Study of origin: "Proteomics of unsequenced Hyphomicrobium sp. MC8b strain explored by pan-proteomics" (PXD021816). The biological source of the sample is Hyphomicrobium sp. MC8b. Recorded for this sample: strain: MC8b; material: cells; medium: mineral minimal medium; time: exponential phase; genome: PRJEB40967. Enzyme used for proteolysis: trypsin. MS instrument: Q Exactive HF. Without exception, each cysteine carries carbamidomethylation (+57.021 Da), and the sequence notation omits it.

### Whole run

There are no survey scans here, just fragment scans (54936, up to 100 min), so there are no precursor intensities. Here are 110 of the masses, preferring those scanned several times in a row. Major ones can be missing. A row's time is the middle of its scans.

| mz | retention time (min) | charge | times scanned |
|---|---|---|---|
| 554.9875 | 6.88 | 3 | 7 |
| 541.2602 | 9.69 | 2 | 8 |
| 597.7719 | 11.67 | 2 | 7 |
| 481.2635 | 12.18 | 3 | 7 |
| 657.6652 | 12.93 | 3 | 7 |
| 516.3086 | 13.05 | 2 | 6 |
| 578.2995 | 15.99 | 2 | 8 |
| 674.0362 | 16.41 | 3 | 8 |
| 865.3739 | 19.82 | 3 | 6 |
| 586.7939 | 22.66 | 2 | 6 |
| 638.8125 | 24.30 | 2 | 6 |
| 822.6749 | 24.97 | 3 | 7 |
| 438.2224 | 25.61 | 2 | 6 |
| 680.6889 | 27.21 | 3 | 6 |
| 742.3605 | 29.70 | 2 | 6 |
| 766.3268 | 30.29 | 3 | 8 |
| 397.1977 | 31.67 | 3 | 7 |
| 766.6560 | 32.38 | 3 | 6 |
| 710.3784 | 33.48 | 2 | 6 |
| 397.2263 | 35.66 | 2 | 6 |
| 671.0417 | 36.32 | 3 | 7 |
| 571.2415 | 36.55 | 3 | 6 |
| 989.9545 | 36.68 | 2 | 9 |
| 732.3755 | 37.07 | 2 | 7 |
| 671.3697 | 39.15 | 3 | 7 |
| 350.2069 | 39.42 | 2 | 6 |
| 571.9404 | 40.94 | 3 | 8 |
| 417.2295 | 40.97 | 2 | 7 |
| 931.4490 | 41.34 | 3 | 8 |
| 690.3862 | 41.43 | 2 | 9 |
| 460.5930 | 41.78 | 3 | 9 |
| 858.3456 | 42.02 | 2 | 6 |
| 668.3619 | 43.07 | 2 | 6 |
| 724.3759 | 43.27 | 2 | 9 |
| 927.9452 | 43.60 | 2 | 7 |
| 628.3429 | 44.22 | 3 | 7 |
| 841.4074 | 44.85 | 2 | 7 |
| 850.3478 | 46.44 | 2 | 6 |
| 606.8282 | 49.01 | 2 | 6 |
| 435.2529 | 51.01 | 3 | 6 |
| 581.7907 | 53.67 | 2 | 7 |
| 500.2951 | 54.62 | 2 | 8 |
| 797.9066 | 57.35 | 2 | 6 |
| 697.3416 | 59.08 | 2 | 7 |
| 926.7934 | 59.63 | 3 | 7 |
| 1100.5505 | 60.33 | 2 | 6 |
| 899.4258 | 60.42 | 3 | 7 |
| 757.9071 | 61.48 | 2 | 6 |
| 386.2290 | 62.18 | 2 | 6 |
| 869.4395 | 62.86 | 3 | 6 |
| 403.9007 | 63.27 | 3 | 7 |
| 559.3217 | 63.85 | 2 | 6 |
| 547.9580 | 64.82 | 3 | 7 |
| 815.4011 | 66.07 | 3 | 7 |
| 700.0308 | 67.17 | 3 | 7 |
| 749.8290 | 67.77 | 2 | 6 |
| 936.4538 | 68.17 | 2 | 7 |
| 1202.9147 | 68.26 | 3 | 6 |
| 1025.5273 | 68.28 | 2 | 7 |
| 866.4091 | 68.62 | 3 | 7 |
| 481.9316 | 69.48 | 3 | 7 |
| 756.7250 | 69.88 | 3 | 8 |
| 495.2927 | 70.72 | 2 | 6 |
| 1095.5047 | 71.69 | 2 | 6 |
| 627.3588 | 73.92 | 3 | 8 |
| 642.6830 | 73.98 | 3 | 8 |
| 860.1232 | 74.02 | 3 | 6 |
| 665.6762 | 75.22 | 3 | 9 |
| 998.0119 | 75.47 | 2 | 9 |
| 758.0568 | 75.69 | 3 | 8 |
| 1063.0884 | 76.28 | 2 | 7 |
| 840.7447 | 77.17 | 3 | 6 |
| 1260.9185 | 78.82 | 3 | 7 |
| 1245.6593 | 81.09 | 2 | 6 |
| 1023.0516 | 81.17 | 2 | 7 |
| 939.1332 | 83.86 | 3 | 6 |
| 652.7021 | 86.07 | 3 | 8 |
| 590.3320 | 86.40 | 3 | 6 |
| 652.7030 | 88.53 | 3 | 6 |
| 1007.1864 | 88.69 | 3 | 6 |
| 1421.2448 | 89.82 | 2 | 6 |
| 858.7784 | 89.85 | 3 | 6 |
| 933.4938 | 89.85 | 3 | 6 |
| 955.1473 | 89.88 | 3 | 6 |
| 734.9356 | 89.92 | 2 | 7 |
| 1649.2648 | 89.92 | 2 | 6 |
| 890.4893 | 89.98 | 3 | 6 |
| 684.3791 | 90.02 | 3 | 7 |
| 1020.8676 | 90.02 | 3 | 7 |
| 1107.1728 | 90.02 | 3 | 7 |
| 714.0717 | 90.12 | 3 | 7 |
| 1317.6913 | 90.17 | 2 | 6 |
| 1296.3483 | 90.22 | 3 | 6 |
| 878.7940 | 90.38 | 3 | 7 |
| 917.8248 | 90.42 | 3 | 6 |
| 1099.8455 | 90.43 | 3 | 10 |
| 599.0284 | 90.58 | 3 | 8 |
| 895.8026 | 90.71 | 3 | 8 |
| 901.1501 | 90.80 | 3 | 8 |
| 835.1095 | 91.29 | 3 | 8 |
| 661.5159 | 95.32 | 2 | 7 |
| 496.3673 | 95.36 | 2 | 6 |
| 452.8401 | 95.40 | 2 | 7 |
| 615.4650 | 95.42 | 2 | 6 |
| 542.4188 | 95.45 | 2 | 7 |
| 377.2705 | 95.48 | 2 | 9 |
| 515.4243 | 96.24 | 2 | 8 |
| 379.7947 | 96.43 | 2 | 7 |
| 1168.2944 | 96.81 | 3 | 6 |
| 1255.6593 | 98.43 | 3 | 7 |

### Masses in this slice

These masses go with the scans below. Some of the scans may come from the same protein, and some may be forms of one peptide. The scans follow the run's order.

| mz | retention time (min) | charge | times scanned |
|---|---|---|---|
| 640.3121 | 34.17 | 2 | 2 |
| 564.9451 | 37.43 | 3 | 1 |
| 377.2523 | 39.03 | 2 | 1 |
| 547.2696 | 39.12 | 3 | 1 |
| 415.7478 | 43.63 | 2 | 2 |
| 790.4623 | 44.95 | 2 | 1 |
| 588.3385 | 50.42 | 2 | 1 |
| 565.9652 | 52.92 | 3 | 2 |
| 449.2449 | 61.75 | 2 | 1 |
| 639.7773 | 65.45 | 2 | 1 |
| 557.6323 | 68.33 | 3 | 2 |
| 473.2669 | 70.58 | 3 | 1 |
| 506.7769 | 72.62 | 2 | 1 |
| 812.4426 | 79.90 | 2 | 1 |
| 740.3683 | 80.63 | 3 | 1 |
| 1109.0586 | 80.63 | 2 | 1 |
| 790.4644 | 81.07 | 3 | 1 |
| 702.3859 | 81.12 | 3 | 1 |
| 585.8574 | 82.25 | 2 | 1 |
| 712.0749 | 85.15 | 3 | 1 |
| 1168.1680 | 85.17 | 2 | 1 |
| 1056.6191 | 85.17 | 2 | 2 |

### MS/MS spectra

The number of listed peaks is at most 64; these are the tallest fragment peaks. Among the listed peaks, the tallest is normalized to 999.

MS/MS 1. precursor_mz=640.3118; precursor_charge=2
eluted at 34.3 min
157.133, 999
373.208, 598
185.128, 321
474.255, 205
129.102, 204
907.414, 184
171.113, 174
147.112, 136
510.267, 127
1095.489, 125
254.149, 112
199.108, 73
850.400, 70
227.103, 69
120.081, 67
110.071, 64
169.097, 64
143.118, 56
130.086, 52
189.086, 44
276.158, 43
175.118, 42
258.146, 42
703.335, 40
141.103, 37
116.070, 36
Leading candidate: ALSTGFNDTPT(+27.99)K, 0.90
Identified fragments: y1+ (147.11), y2+ (276.16), y4+ (474.26), y6+ (703.34), y7+ (850.40), y10+ (1095.49), b2+ (185.13), b4+ (373.21), b9+ (907.41), y1-H2O+ (129.10), y1-NH3+ (130.09), y2-H2O+ (258.15), b3-H2O+ (254.15), a2+ (157.13), internal TP-CO (171.11), internal ST (189.09), internal TP (199.11), internal PT(+27.99) (227.10), imm. F (120.08)

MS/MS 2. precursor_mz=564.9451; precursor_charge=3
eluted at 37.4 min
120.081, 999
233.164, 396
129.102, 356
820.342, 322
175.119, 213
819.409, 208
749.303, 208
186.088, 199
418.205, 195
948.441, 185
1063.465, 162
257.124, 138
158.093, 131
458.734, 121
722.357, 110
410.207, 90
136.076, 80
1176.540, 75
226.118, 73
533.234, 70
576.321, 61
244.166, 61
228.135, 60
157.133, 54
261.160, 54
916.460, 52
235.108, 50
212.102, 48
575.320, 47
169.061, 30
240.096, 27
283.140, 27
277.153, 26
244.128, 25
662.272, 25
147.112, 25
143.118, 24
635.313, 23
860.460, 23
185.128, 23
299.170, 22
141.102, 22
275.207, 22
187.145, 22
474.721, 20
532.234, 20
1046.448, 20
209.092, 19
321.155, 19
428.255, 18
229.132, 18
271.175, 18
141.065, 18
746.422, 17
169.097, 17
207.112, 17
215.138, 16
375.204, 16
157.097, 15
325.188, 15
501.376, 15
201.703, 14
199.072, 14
Leading candidate: FLNAALDKASEDNER, 0.99
Identified fragments: y1+ (175.12), y3+ (418.21), y4+ (533.23), y5+ (662.27), y6+ (749.30), y7+ (820.34), y8+ (948.44), y8++ (474.72), y9+ (1063.47), y9++ (532.23), y10+ (1176.54), b2+ (261.16), b3+ (375.20), y1-NH3+ (158.09), y9-NH3+ (1046.45), a2+ (233.16), internal AL-CO (157.13), internal AL (185.13), internal NA (186.09), internal LN (228.14), internal DK (244.13), internal NAA (257.12), internal LNA (299.17), imm. F (120.08)

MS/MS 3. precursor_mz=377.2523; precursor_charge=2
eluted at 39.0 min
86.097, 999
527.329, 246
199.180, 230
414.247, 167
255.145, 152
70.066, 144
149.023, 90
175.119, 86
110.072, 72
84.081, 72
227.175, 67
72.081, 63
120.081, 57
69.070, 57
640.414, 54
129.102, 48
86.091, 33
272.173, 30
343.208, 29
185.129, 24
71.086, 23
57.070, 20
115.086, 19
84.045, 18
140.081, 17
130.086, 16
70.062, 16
Leading candidate: ILLAAPR, 0.99
Identified fragments: y1+ (175.12), y2+ (272.17), y3+ (343.21), y4+ (414.25), y5+ (527.33), y6+ (640.41), b2+ (227.18), y2-NH3+ (255.15), a2+ (199.18), internal LA (185.13), imm. P (70.07), imm. L/I (86.10)

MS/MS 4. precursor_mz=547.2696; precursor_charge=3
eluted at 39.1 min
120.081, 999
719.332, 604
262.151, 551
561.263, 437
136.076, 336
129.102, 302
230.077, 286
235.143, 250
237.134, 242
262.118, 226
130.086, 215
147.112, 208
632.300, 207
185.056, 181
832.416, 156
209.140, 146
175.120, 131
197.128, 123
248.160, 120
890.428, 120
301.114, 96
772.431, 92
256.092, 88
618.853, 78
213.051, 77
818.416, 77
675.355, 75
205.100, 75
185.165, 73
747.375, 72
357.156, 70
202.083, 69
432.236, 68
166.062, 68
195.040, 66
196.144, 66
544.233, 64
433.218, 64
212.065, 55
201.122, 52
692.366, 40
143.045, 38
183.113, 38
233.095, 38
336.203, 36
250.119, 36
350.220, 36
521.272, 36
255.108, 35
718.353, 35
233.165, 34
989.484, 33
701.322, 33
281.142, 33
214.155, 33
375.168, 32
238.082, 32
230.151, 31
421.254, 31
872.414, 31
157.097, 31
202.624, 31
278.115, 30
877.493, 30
Leading candidate: DNALVHVHTMAAMTK isolated at M+1, 0.90
Identified fragments: y1+ (147.11), y2+ (248.16), y5+ (521.27), y8+ (890.43), y9+ (989.48), b2+ (230.08), b3+ (301.11), y1-H2O+ (129.10), y1-NH3+ (130.09), y2-H2O+ (230.15), y4-NH3+ (433.22), y8-H2O+ (872.41), b2-H2O+ (212.07), b2-NH3+ (213.05), a2+ (202.08)

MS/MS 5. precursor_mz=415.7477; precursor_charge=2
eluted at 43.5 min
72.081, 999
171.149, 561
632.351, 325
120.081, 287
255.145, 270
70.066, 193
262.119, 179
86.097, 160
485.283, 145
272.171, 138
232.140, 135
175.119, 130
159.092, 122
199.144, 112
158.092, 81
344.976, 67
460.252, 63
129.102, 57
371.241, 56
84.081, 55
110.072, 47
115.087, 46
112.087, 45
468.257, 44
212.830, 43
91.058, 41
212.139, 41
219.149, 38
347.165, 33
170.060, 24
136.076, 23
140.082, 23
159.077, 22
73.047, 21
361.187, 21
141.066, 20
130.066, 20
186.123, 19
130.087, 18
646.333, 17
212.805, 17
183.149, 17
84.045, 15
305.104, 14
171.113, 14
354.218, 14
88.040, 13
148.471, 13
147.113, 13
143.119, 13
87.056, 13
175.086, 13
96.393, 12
Leading candidate: VVFNVPR, 0.99
Identified fragments: y1+ (175.12), y2+ (272.17), y3+ (371.24), y4+ (485.28), y5+ (632.35), b2+ (199.14), b4+ (460.25), y1-NH3+ (158.09), y2-NH3+ (255.15), y4-NH3+ (468.26), a2+ (171.15), internal FN (262.12), internal VFN (361.19), imm. P (70.07), imm. V (72.08), imm. N (87.06), imm. R-NH3 (112.09), imm. F (120.08)

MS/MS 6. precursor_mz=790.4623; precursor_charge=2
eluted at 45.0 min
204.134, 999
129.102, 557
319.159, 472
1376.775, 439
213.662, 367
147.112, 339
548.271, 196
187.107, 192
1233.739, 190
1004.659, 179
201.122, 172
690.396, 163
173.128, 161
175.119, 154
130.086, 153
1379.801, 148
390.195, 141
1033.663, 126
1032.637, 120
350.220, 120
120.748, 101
Leading candidate: VTPLRPGLVVSAADGK, 0.90
Identified fragments: y1+ (147.11), y2+ (204.13), y3+ (319.16), y4+ (390.20), y6+ (548.27), y14+ (1379.80), y14++ (690.40), b2+ (201.12), b10+ (1032.64), b14+ (1376.78), y1-H2O+ (129.10), y1-NH3+ (130.09), y2-NH3+ (187.11), a2+ (173.13), a10+ (1004.66)

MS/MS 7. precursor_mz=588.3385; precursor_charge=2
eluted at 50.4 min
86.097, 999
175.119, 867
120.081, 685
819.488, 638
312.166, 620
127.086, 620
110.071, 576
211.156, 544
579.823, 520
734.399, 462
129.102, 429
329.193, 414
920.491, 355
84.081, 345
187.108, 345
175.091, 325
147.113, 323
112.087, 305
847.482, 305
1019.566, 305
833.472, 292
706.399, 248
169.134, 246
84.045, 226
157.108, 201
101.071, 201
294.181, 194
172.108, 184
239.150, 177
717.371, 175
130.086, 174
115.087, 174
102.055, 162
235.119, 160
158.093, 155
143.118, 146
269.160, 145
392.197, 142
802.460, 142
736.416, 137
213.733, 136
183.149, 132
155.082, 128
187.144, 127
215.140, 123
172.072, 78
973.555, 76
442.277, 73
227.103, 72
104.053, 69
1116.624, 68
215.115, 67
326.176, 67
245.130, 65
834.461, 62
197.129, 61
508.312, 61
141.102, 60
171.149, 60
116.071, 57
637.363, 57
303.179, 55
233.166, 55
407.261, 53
Leading candidate: RVSPFFIPGR, 0.99
Identified fragments: y1+ (175.12), y3+ (329.19), y4+ (442.28), y6+ (736.42), y7+ (833.47), y8+ (920.49), y9+ (1019.57), b6+ (734.40), b7+ (847.48), y1-H2O+ (157.11), y1-NH3+ (158.09), y2-NH3+ (215.12), y3-NH3+ (312.17), b2-NH3+ (239.15), b6-NH3+ (717.37), a6+ (706.40), a7+ (819.49), precursor-NH3++ (579.82), internal PG-CO (127.09), internal PG (155.08), internal VS (187.11), internal PF (245.13), internal PFF (392.20), imm. L/I (86.10), imm. R-NH3 (112.09), imm. F (120.08)

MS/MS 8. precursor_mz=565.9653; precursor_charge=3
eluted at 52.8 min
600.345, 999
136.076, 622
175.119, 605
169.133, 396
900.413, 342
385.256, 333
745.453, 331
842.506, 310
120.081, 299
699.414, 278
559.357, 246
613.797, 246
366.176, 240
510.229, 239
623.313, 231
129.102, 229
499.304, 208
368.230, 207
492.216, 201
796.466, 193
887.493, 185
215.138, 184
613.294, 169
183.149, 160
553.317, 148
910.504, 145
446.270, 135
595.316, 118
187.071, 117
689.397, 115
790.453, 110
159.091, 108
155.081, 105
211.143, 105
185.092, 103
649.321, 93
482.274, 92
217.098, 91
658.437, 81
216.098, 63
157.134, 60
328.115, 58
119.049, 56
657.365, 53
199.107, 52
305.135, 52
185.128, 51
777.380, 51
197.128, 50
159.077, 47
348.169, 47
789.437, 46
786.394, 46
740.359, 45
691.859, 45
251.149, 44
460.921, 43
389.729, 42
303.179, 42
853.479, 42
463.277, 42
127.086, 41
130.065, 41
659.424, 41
Leading candidate: DLHSGIYGGPVTNPIR, 0.99
Identified fragments: y1+ (175.12), y3+ (385.26), y5+ (600.35), y6+ (699.41), y7+ (796.47), y8+ (853.48), y9+ (910.50), b3+ (366.18), b5+ (510.23), b6+ (623.31), b9+ (900.41), y3-NH3+ (368.23), y4-NH3+ (482.27), y7-H2O++ (389.73), b3-H2O+ (348.17), b5-H2O+ (492.22), a6+ (595.32), internal GP-CO (127.09), internal GP (155.08), internal PV-CO (169.13), internal PI-CO (183.15), internal PV (197.13), internal PI (211.14), internal TN (216.10), internal LH (251.15), imm. Y (136.08)

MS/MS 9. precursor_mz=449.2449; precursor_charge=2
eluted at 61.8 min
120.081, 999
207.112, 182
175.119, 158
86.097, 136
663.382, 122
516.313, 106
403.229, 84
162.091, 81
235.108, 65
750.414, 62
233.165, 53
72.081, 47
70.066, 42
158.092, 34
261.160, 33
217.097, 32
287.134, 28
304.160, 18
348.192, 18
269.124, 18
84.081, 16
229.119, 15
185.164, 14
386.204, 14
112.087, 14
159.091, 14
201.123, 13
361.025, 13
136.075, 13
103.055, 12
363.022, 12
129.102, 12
Leading candidate: FSFLVER, 0.99
Identified fragments: y1+ (175.12), y2+ (304.16), y3+ (403.23), y4+ (516.31), y5+ (663.38), y6+ (750.41), b2+ (235.11), y1-NH3+ (158.09), y2-NH3+ (287.13), y3-NH3+ (386.20), b2-H2O+ (217.10), a2+ (207.11), internal VE-CO (201.12), internal VE (229.12), internal FL-CO (233.17), internal FL (261.16), internal SFL (348.19), imm. V (72.08), imm. L/I (86.10), imm. R-NH3 (112.09), imm. F (120.08)

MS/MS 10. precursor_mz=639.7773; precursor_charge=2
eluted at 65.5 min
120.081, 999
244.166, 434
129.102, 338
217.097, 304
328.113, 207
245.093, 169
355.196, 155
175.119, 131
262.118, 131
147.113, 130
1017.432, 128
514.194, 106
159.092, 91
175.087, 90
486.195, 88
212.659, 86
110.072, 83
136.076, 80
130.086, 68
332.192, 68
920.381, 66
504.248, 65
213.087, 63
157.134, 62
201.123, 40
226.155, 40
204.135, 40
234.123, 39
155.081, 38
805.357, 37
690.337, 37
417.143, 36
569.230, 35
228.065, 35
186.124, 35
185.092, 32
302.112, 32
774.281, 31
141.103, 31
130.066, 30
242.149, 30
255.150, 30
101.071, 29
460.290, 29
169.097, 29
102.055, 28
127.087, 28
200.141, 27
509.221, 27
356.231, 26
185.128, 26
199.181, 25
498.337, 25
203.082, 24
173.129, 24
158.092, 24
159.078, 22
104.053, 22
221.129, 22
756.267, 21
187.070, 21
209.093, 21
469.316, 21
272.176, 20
Leading candidate: FNPDDWMEPK, 0.99
Identified fragments: y1+ (147.11), y2+ (244.17), y4+ (504.25), y6+ (805.36), y7+ (920.38), y8+ (1017.43), y8++ (509.22), b2+ (262.12), y1-H2O+ (129.10), y1-NH3+ (130.09), y2-H2O+ (226.16), y3-H2O+ (355.20), b2-NH3+ (245.09), a2+ (234.12), internal PD-CO (185.09), internal PD (213.09), internal DW (302.11), internal PDD (328.11), internal DDW (417.14), internal PDDW (514.19), internal PDDWME (774.28), imm. E (102.06), imm. M (104.05), imm. F (120.08), imm. W (159.09)

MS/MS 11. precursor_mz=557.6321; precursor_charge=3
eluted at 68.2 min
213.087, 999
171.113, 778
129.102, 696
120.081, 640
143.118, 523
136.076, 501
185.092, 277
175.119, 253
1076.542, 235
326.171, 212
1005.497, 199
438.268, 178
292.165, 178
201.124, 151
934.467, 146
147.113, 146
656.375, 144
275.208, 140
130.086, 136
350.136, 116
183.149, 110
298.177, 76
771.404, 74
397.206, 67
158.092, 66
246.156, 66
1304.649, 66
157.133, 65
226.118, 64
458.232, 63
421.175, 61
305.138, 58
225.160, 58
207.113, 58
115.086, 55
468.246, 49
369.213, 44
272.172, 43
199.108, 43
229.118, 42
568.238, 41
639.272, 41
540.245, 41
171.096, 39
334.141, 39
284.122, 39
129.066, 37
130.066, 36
Leading candidate: VAVPDIAAYDAFYKK, 0.99
Identified fragments: y1+ (147.11), y2+ (275.21), y3+ (438.27), y5+ (656.38), y6+ (771.40), y7+ (934.47), y8+ (1005.50), y9+ (1076.54), y11+ (1304.65), b2+ (171.11), y1-H2O+ (129.10), y1-NH3+ (130.09), a2+ (143.12), internal PD-CO (185.09), internal DI-CO (201.12), internal PD (213.09), internal DI (229.12), internal YK (292.17), internal PDI (326.17), internal DAF (334.14), internal AYD (350.14), internal PDIA (397.21), internal PDIAA (468.25), imm. F (120.08), imm. Y (136.08)

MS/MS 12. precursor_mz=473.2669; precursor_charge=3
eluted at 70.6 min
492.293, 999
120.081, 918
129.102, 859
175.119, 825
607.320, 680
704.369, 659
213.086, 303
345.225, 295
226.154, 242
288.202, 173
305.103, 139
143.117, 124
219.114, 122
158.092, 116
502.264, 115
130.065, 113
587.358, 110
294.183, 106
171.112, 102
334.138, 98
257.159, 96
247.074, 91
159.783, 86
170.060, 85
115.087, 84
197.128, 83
Leading candidate: VPKFELPDFAVR, 0.99
Identified fragments: y1+ (175.12), y3+ (345.23), y4+ (492.29), y5+ (607.32), y6+ (704.37), b2+ (197.13), y1-NH3+ (158.09), y2-NH3+ (257.16), internal AV-CO (143.12), internal AV (171.11), internal PD (213.09), internal FA (219.11), internal PK (226.15), internal DFA (334.14), internal PKFE (502.26), imm. F (120.08)

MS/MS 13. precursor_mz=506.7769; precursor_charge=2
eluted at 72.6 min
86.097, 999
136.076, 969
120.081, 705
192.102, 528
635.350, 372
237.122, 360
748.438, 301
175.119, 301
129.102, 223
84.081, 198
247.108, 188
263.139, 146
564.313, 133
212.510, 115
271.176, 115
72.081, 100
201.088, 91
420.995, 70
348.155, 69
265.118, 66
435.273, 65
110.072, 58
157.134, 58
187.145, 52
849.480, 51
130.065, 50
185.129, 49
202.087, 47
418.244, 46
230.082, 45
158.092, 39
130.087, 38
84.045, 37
Leading candidate: YTIAEFLR, 0.99
Identified fragments: y1+ (175.12), y3+ (435.27), y4+ (564.31), y5+ (635.35), y6+ (748.44), y7+ (849.48), b2+ (265.12), y1-NH3+ (158.09), y2-NH3+ (271.18), y3-NH3+ (418.24), b2-H2O+ (247.11), a2+ (237.12), internal IA-CO (157.13), internal IA (185.13), internal AE (201.09), internal AEF (348.16), imm. E-H2O (84.05), imm. L/I (86.10), imm. F (120.08), imm. Y (136.08)

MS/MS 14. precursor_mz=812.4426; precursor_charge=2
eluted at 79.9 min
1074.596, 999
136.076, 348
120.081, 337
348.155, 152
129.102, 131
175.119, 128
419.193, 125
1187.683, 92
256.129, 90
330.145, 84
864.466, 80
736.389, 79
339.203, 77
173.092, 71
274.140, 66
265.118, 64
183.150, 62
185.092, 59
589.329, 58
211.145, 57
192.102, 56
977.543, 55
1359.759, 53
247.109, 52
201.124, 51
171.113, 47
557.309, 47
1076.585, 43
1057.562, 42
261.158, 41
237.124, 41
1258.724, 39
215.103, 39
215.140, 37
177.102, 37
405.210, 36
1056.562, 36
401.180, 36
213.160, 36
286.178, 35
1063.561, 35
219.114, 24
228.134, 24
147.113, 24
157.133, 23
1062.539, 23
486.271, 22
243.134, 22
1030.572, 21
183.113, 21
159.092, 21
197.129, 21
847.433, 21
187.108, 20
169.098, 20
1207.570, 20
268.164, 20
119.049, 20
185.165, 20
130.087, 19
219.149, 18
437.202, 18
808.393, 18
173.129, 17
Leading candidate: YTTALPLQFAITER, 0.99
Identified fragments: y1+ (175.12), y3+ (405.21), y5+ (589.33), y6+ (736.39), y7+ (864.47), y8+ (977.54), y9+ (1074.60), y10+ (1187.68), y11+ (1258.72), y12+ (1359.76), b2+ (265.12), b4+ (437.20), y7-NH3+ (847.43), y9-NH3+ (1057.56), b2-H2O+ (247.11), b3-H2O+ (348.16), b4-H2O+ (419.19), a2+ (237.12), internal TA (173.09), internal LP-CO (183.15), internal IT-H2O (197.13), internal LP (211.15), internal IT (215.14), internal FA (219.11), internal TTA-H2O (256.13), internal TAL-H2O (268.16), internal TTA (274.14), internal TAL (286.18), internal PLQ (339.20), internal PLQF (486.27), internal PLQFA (557.31), imm. F (120.08), imm. Y (136.08)

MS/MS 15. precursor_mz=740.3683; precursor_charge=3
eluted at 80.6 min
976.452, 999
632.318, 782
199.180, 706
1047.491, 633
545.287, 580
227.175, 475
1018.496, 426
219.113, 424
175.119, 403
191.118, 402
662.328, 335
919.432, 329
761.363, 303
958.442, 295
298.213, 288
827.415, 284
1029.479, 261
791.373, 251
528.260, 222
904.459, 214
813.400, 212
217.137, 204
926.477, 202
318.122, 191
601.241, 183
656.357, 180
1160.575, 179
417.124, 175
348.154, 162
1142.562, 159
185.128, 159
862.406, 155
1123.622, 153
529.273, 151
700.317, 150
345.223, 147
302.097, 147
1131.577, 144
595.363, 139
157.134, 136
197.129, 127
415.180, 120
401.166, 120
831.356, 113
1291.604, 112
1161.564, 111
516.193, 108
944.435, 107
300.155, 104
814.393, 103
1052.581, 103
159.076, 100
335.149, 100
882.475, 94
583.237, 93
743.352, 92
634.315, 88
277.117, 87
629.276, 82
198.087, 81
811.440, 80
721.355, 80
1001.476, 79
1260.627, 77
Leading candidate: IIALDDADVM(+15.99)VAGGTESPICR, 0.90
Identified fragments: y1+ (175.12), y2+ (335.15), y4+ (545.29), y5+ (632.32), y6+ (761.36), y7+ (862.41), y8+ (919.43), y9+ (976.45), y10+ (1047.49), b2+ (227.18), b3+ (298.21), b8+ (827.42), b9+ (926.48), y2-NH3+ (318.12), y4-NH3+ (528.26), y6-H2O+ (743.35), y9-H2O+ (958.44), y10-H2O+ (1029.48), a2+ (199.18), internal IA-CO (157.13), internal GT (159.08), internal IA (185.13), internal ALD (300.16), internal DDA (302.10), internal DADV (401.17), internal ALDD (415.18), internal DDAD (417.12)

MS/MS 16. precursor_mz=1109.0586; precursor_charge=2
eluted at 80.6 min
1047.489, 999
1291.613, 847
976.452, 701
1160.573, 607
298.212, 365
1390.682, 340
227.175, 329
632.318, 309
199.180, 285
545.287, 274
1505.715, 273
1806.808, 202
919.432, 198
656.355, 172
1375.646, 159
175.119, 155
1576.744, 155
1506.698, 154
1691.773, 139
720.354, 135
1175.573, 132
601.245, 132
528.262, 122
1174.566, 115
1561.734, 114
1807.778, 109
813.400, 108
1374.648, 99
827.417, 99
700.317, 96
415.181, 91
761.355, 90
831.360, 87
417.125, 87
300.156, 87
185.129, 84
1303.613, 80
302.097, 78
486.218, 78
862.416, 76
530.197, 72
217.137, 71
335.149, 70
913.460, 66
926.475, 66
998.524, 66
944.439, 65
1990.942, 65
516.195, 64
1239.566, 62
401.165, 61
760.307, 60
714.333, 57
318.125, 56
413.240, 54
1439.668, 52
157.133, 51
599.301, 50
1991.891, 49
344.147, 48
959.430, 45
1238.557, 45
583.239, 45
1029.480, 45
Leading candidate: no reliable match

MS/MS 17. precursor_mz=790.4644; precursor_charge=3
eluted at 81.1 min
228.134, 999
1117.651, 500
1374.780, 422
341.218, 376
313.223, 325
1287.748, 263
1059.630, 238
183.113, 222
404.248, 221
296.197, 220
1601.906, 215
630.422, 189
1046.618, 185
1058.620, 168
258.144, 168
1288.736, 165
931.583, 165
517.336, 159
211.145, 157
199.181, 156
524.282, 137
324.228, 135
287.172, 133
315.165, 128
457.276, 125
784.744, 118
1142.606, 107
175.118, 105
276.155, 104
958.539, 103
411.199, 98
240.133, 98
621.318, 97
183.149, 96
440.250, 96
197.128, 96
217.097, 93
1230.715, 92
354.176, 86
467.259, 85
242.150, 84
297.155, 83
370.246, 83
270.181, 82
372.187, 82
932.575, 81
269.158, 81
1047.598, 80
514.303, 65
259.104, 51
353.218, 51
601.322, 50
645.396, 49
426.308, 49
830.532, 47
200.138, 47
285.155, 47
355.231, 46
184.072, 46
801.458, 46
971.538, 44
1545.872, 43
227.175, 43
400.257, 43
Leading candidate: AGVLIGSGIGGLSGIADTSILLKEK, 0.90
Identified fragments: y2+ (276.16), y3+ (404.25), y4+ (517.34), y5+ (630.42), y7+ (830.53), y8+ (931.58), y9+ (1046.62), y10+ (1117.65), y11+ (1230.72), y12+ (1287.75), y13+ (1374.78), y16+ (1601.91), y16++ (801.46), y20++ (958.54), b3+ (228.13), b4+ (341.22), b23++ (1047.60), y2-H2O+ (258.14), a3+ (200.14), a4+ (313.22), internal LI-CO (199.18), internal LI (227.18), internal GIA (242.15), internal GVL (270.18), internal GIGG (285.16), internal IGSG (315.17)

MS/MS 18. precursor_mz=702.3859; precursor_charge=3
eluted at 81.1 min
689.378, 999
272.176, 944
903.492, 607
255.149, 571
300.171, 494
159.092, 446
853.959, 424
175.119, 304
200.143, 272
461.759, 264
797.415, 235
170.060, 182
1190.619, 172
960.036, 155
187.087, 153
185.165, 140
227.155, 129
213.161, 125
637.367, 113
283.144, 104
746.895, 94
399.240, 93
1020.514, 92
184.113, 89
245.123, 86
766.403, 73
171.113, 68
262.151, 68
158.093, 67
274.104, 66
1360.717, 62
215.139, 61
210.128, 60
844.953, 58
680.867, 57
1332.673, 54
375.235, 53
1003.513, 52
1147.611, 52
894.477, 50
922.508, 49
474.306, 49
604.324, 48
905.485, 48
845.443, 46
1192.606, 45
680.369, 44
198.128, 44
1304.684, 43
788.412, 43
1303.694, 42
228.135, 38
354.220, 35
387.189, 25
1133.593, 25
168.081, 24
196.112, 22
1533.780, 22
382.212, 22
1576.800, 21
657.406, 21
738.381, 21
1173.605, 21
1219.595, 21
Leading candidate: WLVLTDGLGLDREYVISR, 0.99
Identified fragments: y1+ (175.12), y2+ (262.15), y3+ (375.24), y4+ (474.31), y5+ (637.37), y6+ (766.40), y7+ (922.51), y7++ (461.76), y10++ (604.32), y12++ (689.38), y13++ (746.90), y14++ (797.42), y15++ (853.96), y16++ (903.49), y17++ (960.04), b2+ (300.17), b3+ (399.24), y1-NH3+ (158.09), y2-NH3+ (245.12), y7-NH3+ (905.49), y8-NH3+ (1020.51), y9-NH3+ (1133.59), y10-NH3+ (1190.62), y11-NH3+ (1303.69), y12-NH3+ (1360.72), y12-H2O++ (680.37), y12-NH3++ (680.87), y13-NH3++ (738.38), y14-NH3+ (1576.80), y14-H2O++ (788.41), y15-H2O++ (844.95), y15-NH3++ (845.44), a2+ (272.18), internal GL (171.11), internal LV-CO (185.17), internal LV (213.16), internal LT (215.14), internal GLG (228.14), internal TDG (274.10), internal LTDG (387.19), imm. W (159.09)

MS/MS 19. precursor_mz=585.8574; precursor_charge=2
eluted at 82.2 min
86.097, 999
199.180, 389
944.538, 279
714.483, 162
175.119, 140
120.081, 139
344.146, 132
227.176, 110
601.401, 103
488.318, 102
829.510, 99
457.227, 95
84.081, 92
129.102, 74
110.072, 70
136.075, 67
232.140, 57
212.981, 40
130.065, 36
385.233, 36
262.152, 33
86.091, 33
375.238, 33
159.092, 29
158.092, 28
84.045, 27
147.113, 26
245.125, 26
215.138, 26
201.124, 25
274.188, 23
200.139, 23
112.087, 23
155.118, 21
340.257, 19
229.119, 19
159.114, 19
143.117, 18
Leading candidate: LIDDLLLLSR, 0.99
Identified fragments: y1+ (175.12), y2+ (262.15), y3+ (375.24), y4+ (488.32), y5+ (601.40), y6+ (714.48), y7+ (829.51), y8+ (944.54), b2+ (227.18), b4+ (457.23), y1-NH3+ (158.09), y2-NH3+ (245.13), a2+ (199.18), internal LS (201.12), internal ID (229.12), internal LLL (340.26), internal IDD (344.15), imm. L/I (86.10), imm. R-NH3 (112.09)

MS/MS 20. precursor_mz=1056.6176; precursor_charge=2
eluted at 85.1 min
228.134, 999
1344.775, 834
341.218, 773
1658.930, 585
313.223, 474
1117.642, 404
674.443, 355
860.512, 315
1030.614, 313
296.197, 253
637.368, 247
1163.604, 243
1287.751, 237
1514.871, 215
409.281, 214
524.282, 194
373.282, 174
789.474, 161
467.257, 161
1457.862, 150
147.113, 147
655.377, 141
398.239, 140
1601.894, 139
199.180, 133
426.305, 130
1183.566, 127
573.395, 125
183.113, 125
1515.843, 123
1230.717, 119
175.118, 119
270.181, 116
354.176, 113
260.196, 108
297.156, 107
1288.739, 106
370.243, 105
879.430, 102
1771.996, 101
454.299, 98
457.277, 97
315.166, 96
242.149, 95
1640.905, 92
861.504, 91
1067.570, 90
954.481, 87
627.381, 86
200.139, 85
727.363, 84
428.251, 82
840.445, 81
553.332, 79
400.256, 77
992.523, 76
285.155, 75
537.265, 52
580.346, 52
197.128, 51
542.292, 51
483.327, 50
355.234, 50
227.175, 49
Relative to scan 17, the neutral mass is about 257.15 Da lighter. Recurring here: scan 17's b3+ and b4+. Moved by the same mass: scan 17's y7+ to 573.40 (y5+ here), y8+ to 674.44 (y6+ here), y9+ to 789.47 (y7+ here), y10+ to 860.51 (y8+ here), y12+ to 1030.61 (y10+ here).
Leading candidate: AGVLIGSGIGGLSGIADTSILLK, 0.99
Identified fragments: y1+ (147.11), y2+ (260.20), y3+ (373.28), y5+ (573.40), y6+ (674.44), y7+ (789.47), y8+ (860.51), y10+ (1030.61), y11+ (1117.64), y12+ (1230.72), y13+ (1287.75), y14+ (1344.78), y15+ (1457.86), y16+ (1514.87), y17+ (1601.89), y18+ (1658.93), y19+ (1772.00), b3+ (228.13), b4+ (341.22), b5+ (454.30), b8+ (655.38), y18-H2O+ (1640.91), b7-H2O+ (580.35), b8-H2O+ (637.37), a3+ (200.14), a4+ (313.22), a5+ (426.31), a8+ (627.38), internal LI-CO (199.18), internal LI (227.18), internal GIA (242.15), internal GVL (270.18), internal GIGG (285.16), internal IGSG (315.17)

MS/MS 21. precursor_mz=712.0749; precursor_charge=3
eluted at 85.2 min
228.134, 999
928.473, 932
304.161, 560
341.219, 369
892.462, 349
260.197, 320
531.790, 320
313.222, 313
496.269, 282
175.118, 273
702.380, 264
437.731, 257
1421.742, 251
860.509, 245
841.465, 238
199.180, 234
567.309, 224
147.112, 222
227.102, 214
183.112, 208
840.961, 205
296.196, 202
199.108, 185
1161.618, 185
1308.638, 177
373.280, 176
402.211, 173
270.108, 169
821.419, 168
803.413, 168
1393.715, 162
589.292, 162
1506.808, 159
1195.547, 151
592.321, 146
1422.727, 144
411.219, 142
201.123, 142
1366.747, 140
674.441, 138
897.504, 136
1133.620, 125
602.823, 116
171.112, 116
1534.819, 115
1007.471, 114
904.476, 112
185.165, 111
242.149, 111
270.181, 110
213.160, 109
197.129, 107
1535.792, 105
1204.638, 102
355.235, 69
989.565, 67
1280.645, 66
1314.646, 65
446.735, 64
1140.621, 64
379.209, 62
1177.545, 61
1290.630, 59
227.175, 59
Leading candidate: unassigned

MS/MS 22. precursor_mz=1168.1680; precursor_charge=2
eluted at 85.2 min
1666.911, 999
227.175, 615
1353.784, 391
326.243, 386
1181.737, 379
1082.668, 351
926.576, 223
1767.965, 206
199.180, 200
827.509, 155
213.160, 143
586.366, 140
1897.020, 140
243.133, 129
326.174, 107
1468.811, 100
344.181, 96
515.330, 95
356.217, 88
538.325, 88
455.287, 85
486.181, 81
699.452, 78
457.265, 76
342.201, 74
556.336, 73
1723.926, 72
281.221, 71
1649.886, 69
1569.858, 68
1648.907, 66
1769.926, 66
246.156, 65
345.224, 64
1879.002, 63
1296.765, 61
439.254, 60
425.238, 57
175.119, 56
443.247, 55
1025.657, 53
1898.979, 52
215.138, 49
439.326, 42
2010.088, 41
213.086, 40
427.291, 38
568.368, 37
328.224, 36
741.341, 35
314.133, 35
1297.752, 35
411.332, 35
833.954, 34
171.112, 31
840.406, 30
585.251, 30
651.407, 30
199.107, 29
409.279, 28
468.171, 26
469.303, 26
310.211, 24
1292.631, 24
Leading candidate: LIVIETP(+15.99)AEGDVGVVQIAGLVAR, 0.40
Identified fragments: y1+ (175.12), y2+ (246.16), y3+ (345.22), y5+ (515.33), y6+ (586.37), y7+ (699.45), y8+ (827.51), y9+ (926.58), y11+ (1082.67), y12+ (1181.74), y13+ (1296.77), y14+ (1353.78), y17+ (1666.91), y17++ (833.95), y18+ (1767.97), y20+ (2010.09), b2+ (227.18), b3+ (326.24), b4+ (439.33), b5+ (568.37), y17-H2O+ (1648.91), y17-NH3+ (1649.89), y19-H2O+ (1879.00), b6-H2O+ (651.41), a2+ (199.18), a4+ (411.33), internal GL (171.11), internal IV (213.16), internal IE-CO (215.14), internal IE (243.13), internal P(+15.99)AE (314.13), internal VIE (342.20), internal IET (344.18), internal VIET (443.25), internal IVIE (455.29), internal P(+15.99)AEGD (486.18), internal P(+15.99)AEGDV (585.25)

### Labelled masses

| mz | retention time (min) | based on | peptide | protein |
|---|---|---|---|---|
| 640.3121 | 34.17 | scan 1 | ALSTGFNDTPT(+27.99)K | a variant or close relative of 3-oxoacyl-[acyl-carrier-protein] synthase 2 (A0A1I7NWC0) |
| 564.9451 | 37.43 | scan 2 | FLNAALDKASEDNER | psd |
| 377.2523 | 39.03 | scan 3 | ILLAAPR | ispH |
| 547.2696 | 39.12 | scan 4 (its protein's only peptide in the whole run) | DNALVHVHTMAAMTK isolated at M+1 | Dihydroorotase (N0B8U2) (rests on one peptide) |
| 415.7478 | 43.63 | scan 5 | VVFNVPR | ispH |
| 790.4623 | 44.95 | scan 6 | VTPLRPGLVVSAADGK | psd |
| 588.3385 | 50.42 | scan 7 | RVSPFFIPGR | 3-oxoacyl-[acyl-carrier-protein] synthase 2 (A0A1I7NWC0) |
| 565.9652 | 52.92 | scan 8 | DLHSGIYGGPVTNPIR | Peptidase M20 dimerisation domain-containing protein (N0BB82) |
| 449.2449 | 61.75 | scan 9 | FSFLVER | ispH |
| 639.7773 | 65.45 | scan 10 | FNPDDWMEPK | 3-oxoacyl-[acyl-carrier-protein] synthase 2 (A0A1I7NWC0) |
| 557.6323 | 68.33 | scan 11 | VAVPDIAAYDAFYKK | Transcriptional regulator, AsnC family (A0A1I7NWT5) |
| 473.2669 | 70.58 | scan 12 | VPKFELPDFAVR | Nucleoside-diphosphate-sugar epimerase (A0A1I7NCP7) |
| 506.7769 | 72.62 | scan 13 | YTIAEFLR | Nucleoside-diphosphate-sugar epimerase (A0A1I7NCP7) |
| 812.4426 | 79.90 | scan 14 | YTTALPLQFAITER | Transcriptional regulator, AsnC family (A0A1I7NWT5) |
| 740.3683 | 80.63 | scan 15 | IIALDDADVM(+15.99)VAGGTESPICR | 3-oxoacyl-[acyl-carrier-protein] synthase 2 (A0A1I7NWC0) |
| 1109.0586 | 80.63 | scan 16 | unassigned | - |
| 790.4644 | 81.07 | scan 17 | AGVLIGSGIGGLSGIADTSILLKEK | 3-oxoacyl-[acyl-carrier-protein] synthase 2 (A0A1I7NWC0) |
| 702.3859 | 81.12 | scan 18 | WLVLTDGLGLDREYVISR | - |
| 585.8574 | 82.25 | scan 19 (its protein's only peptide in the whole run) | LIDDLLLLSR | histidine kinase (A0A1I7MVC3) (rests on one peptide) |
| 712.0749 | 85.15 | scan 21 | unassigned | - |
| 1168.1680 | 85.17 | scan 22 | LIVIETP(+15.99)AEGDVGVVQIAGLVAR (only a guess) | psd, if the peptide is right |
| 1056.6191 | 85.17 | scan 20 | AGVLIGSGIGGLSGIADTSILLK | 3-oxoacyl-[acyl-carrier-protein] synthase 2 (A0A1I7NWC0) |

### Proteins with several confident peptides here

- Scans 1, 7, 10, 15, 17 and 20: 6 peptides of 3-oxoacyl-[acyl-carrier-protein] synthase 2 (SAMN04488557_3993, A0A1I7NWC0, Hyphomicrobium facile) or of its close relatives.
- Scans 2 and 6: 2 peptides of Phosphatidylserine decarboxylase proenzyme (psd, A0A1I7NQ19, Hyphomicrobium facile). These scans cover residues 64-79 and 132-146 of its 237 residues. Scan 22 may belong here too.
- Scans 3, 5 and 9: 3 peptides of 4-hydroxy-3-methylbut-2-enyl diphosphate reductase (ispH, N0BAH3, Hyphomicrobium denitrificans). These scans cover residues 10-16, 248-254 and 307-313 of its 325 residues.
- Scans 11 and 14: 2 peptides of Transcriptional regulator, AsnC family (SAMN04488557_4156, A0A1I7NWT5, Hyphomicrobium facile). These scans cover residues 109-123 and 144-157 of its 166 residues.
- Scans 12 and 13: 2 peptides of Nucleoside-diphosphate-sugar epimerase (SAMN04488557_1598, A0A1I7NCP7, Hyphomicrobium facile). These scans cover residues 19-26 and 276-287 of its 342 residues.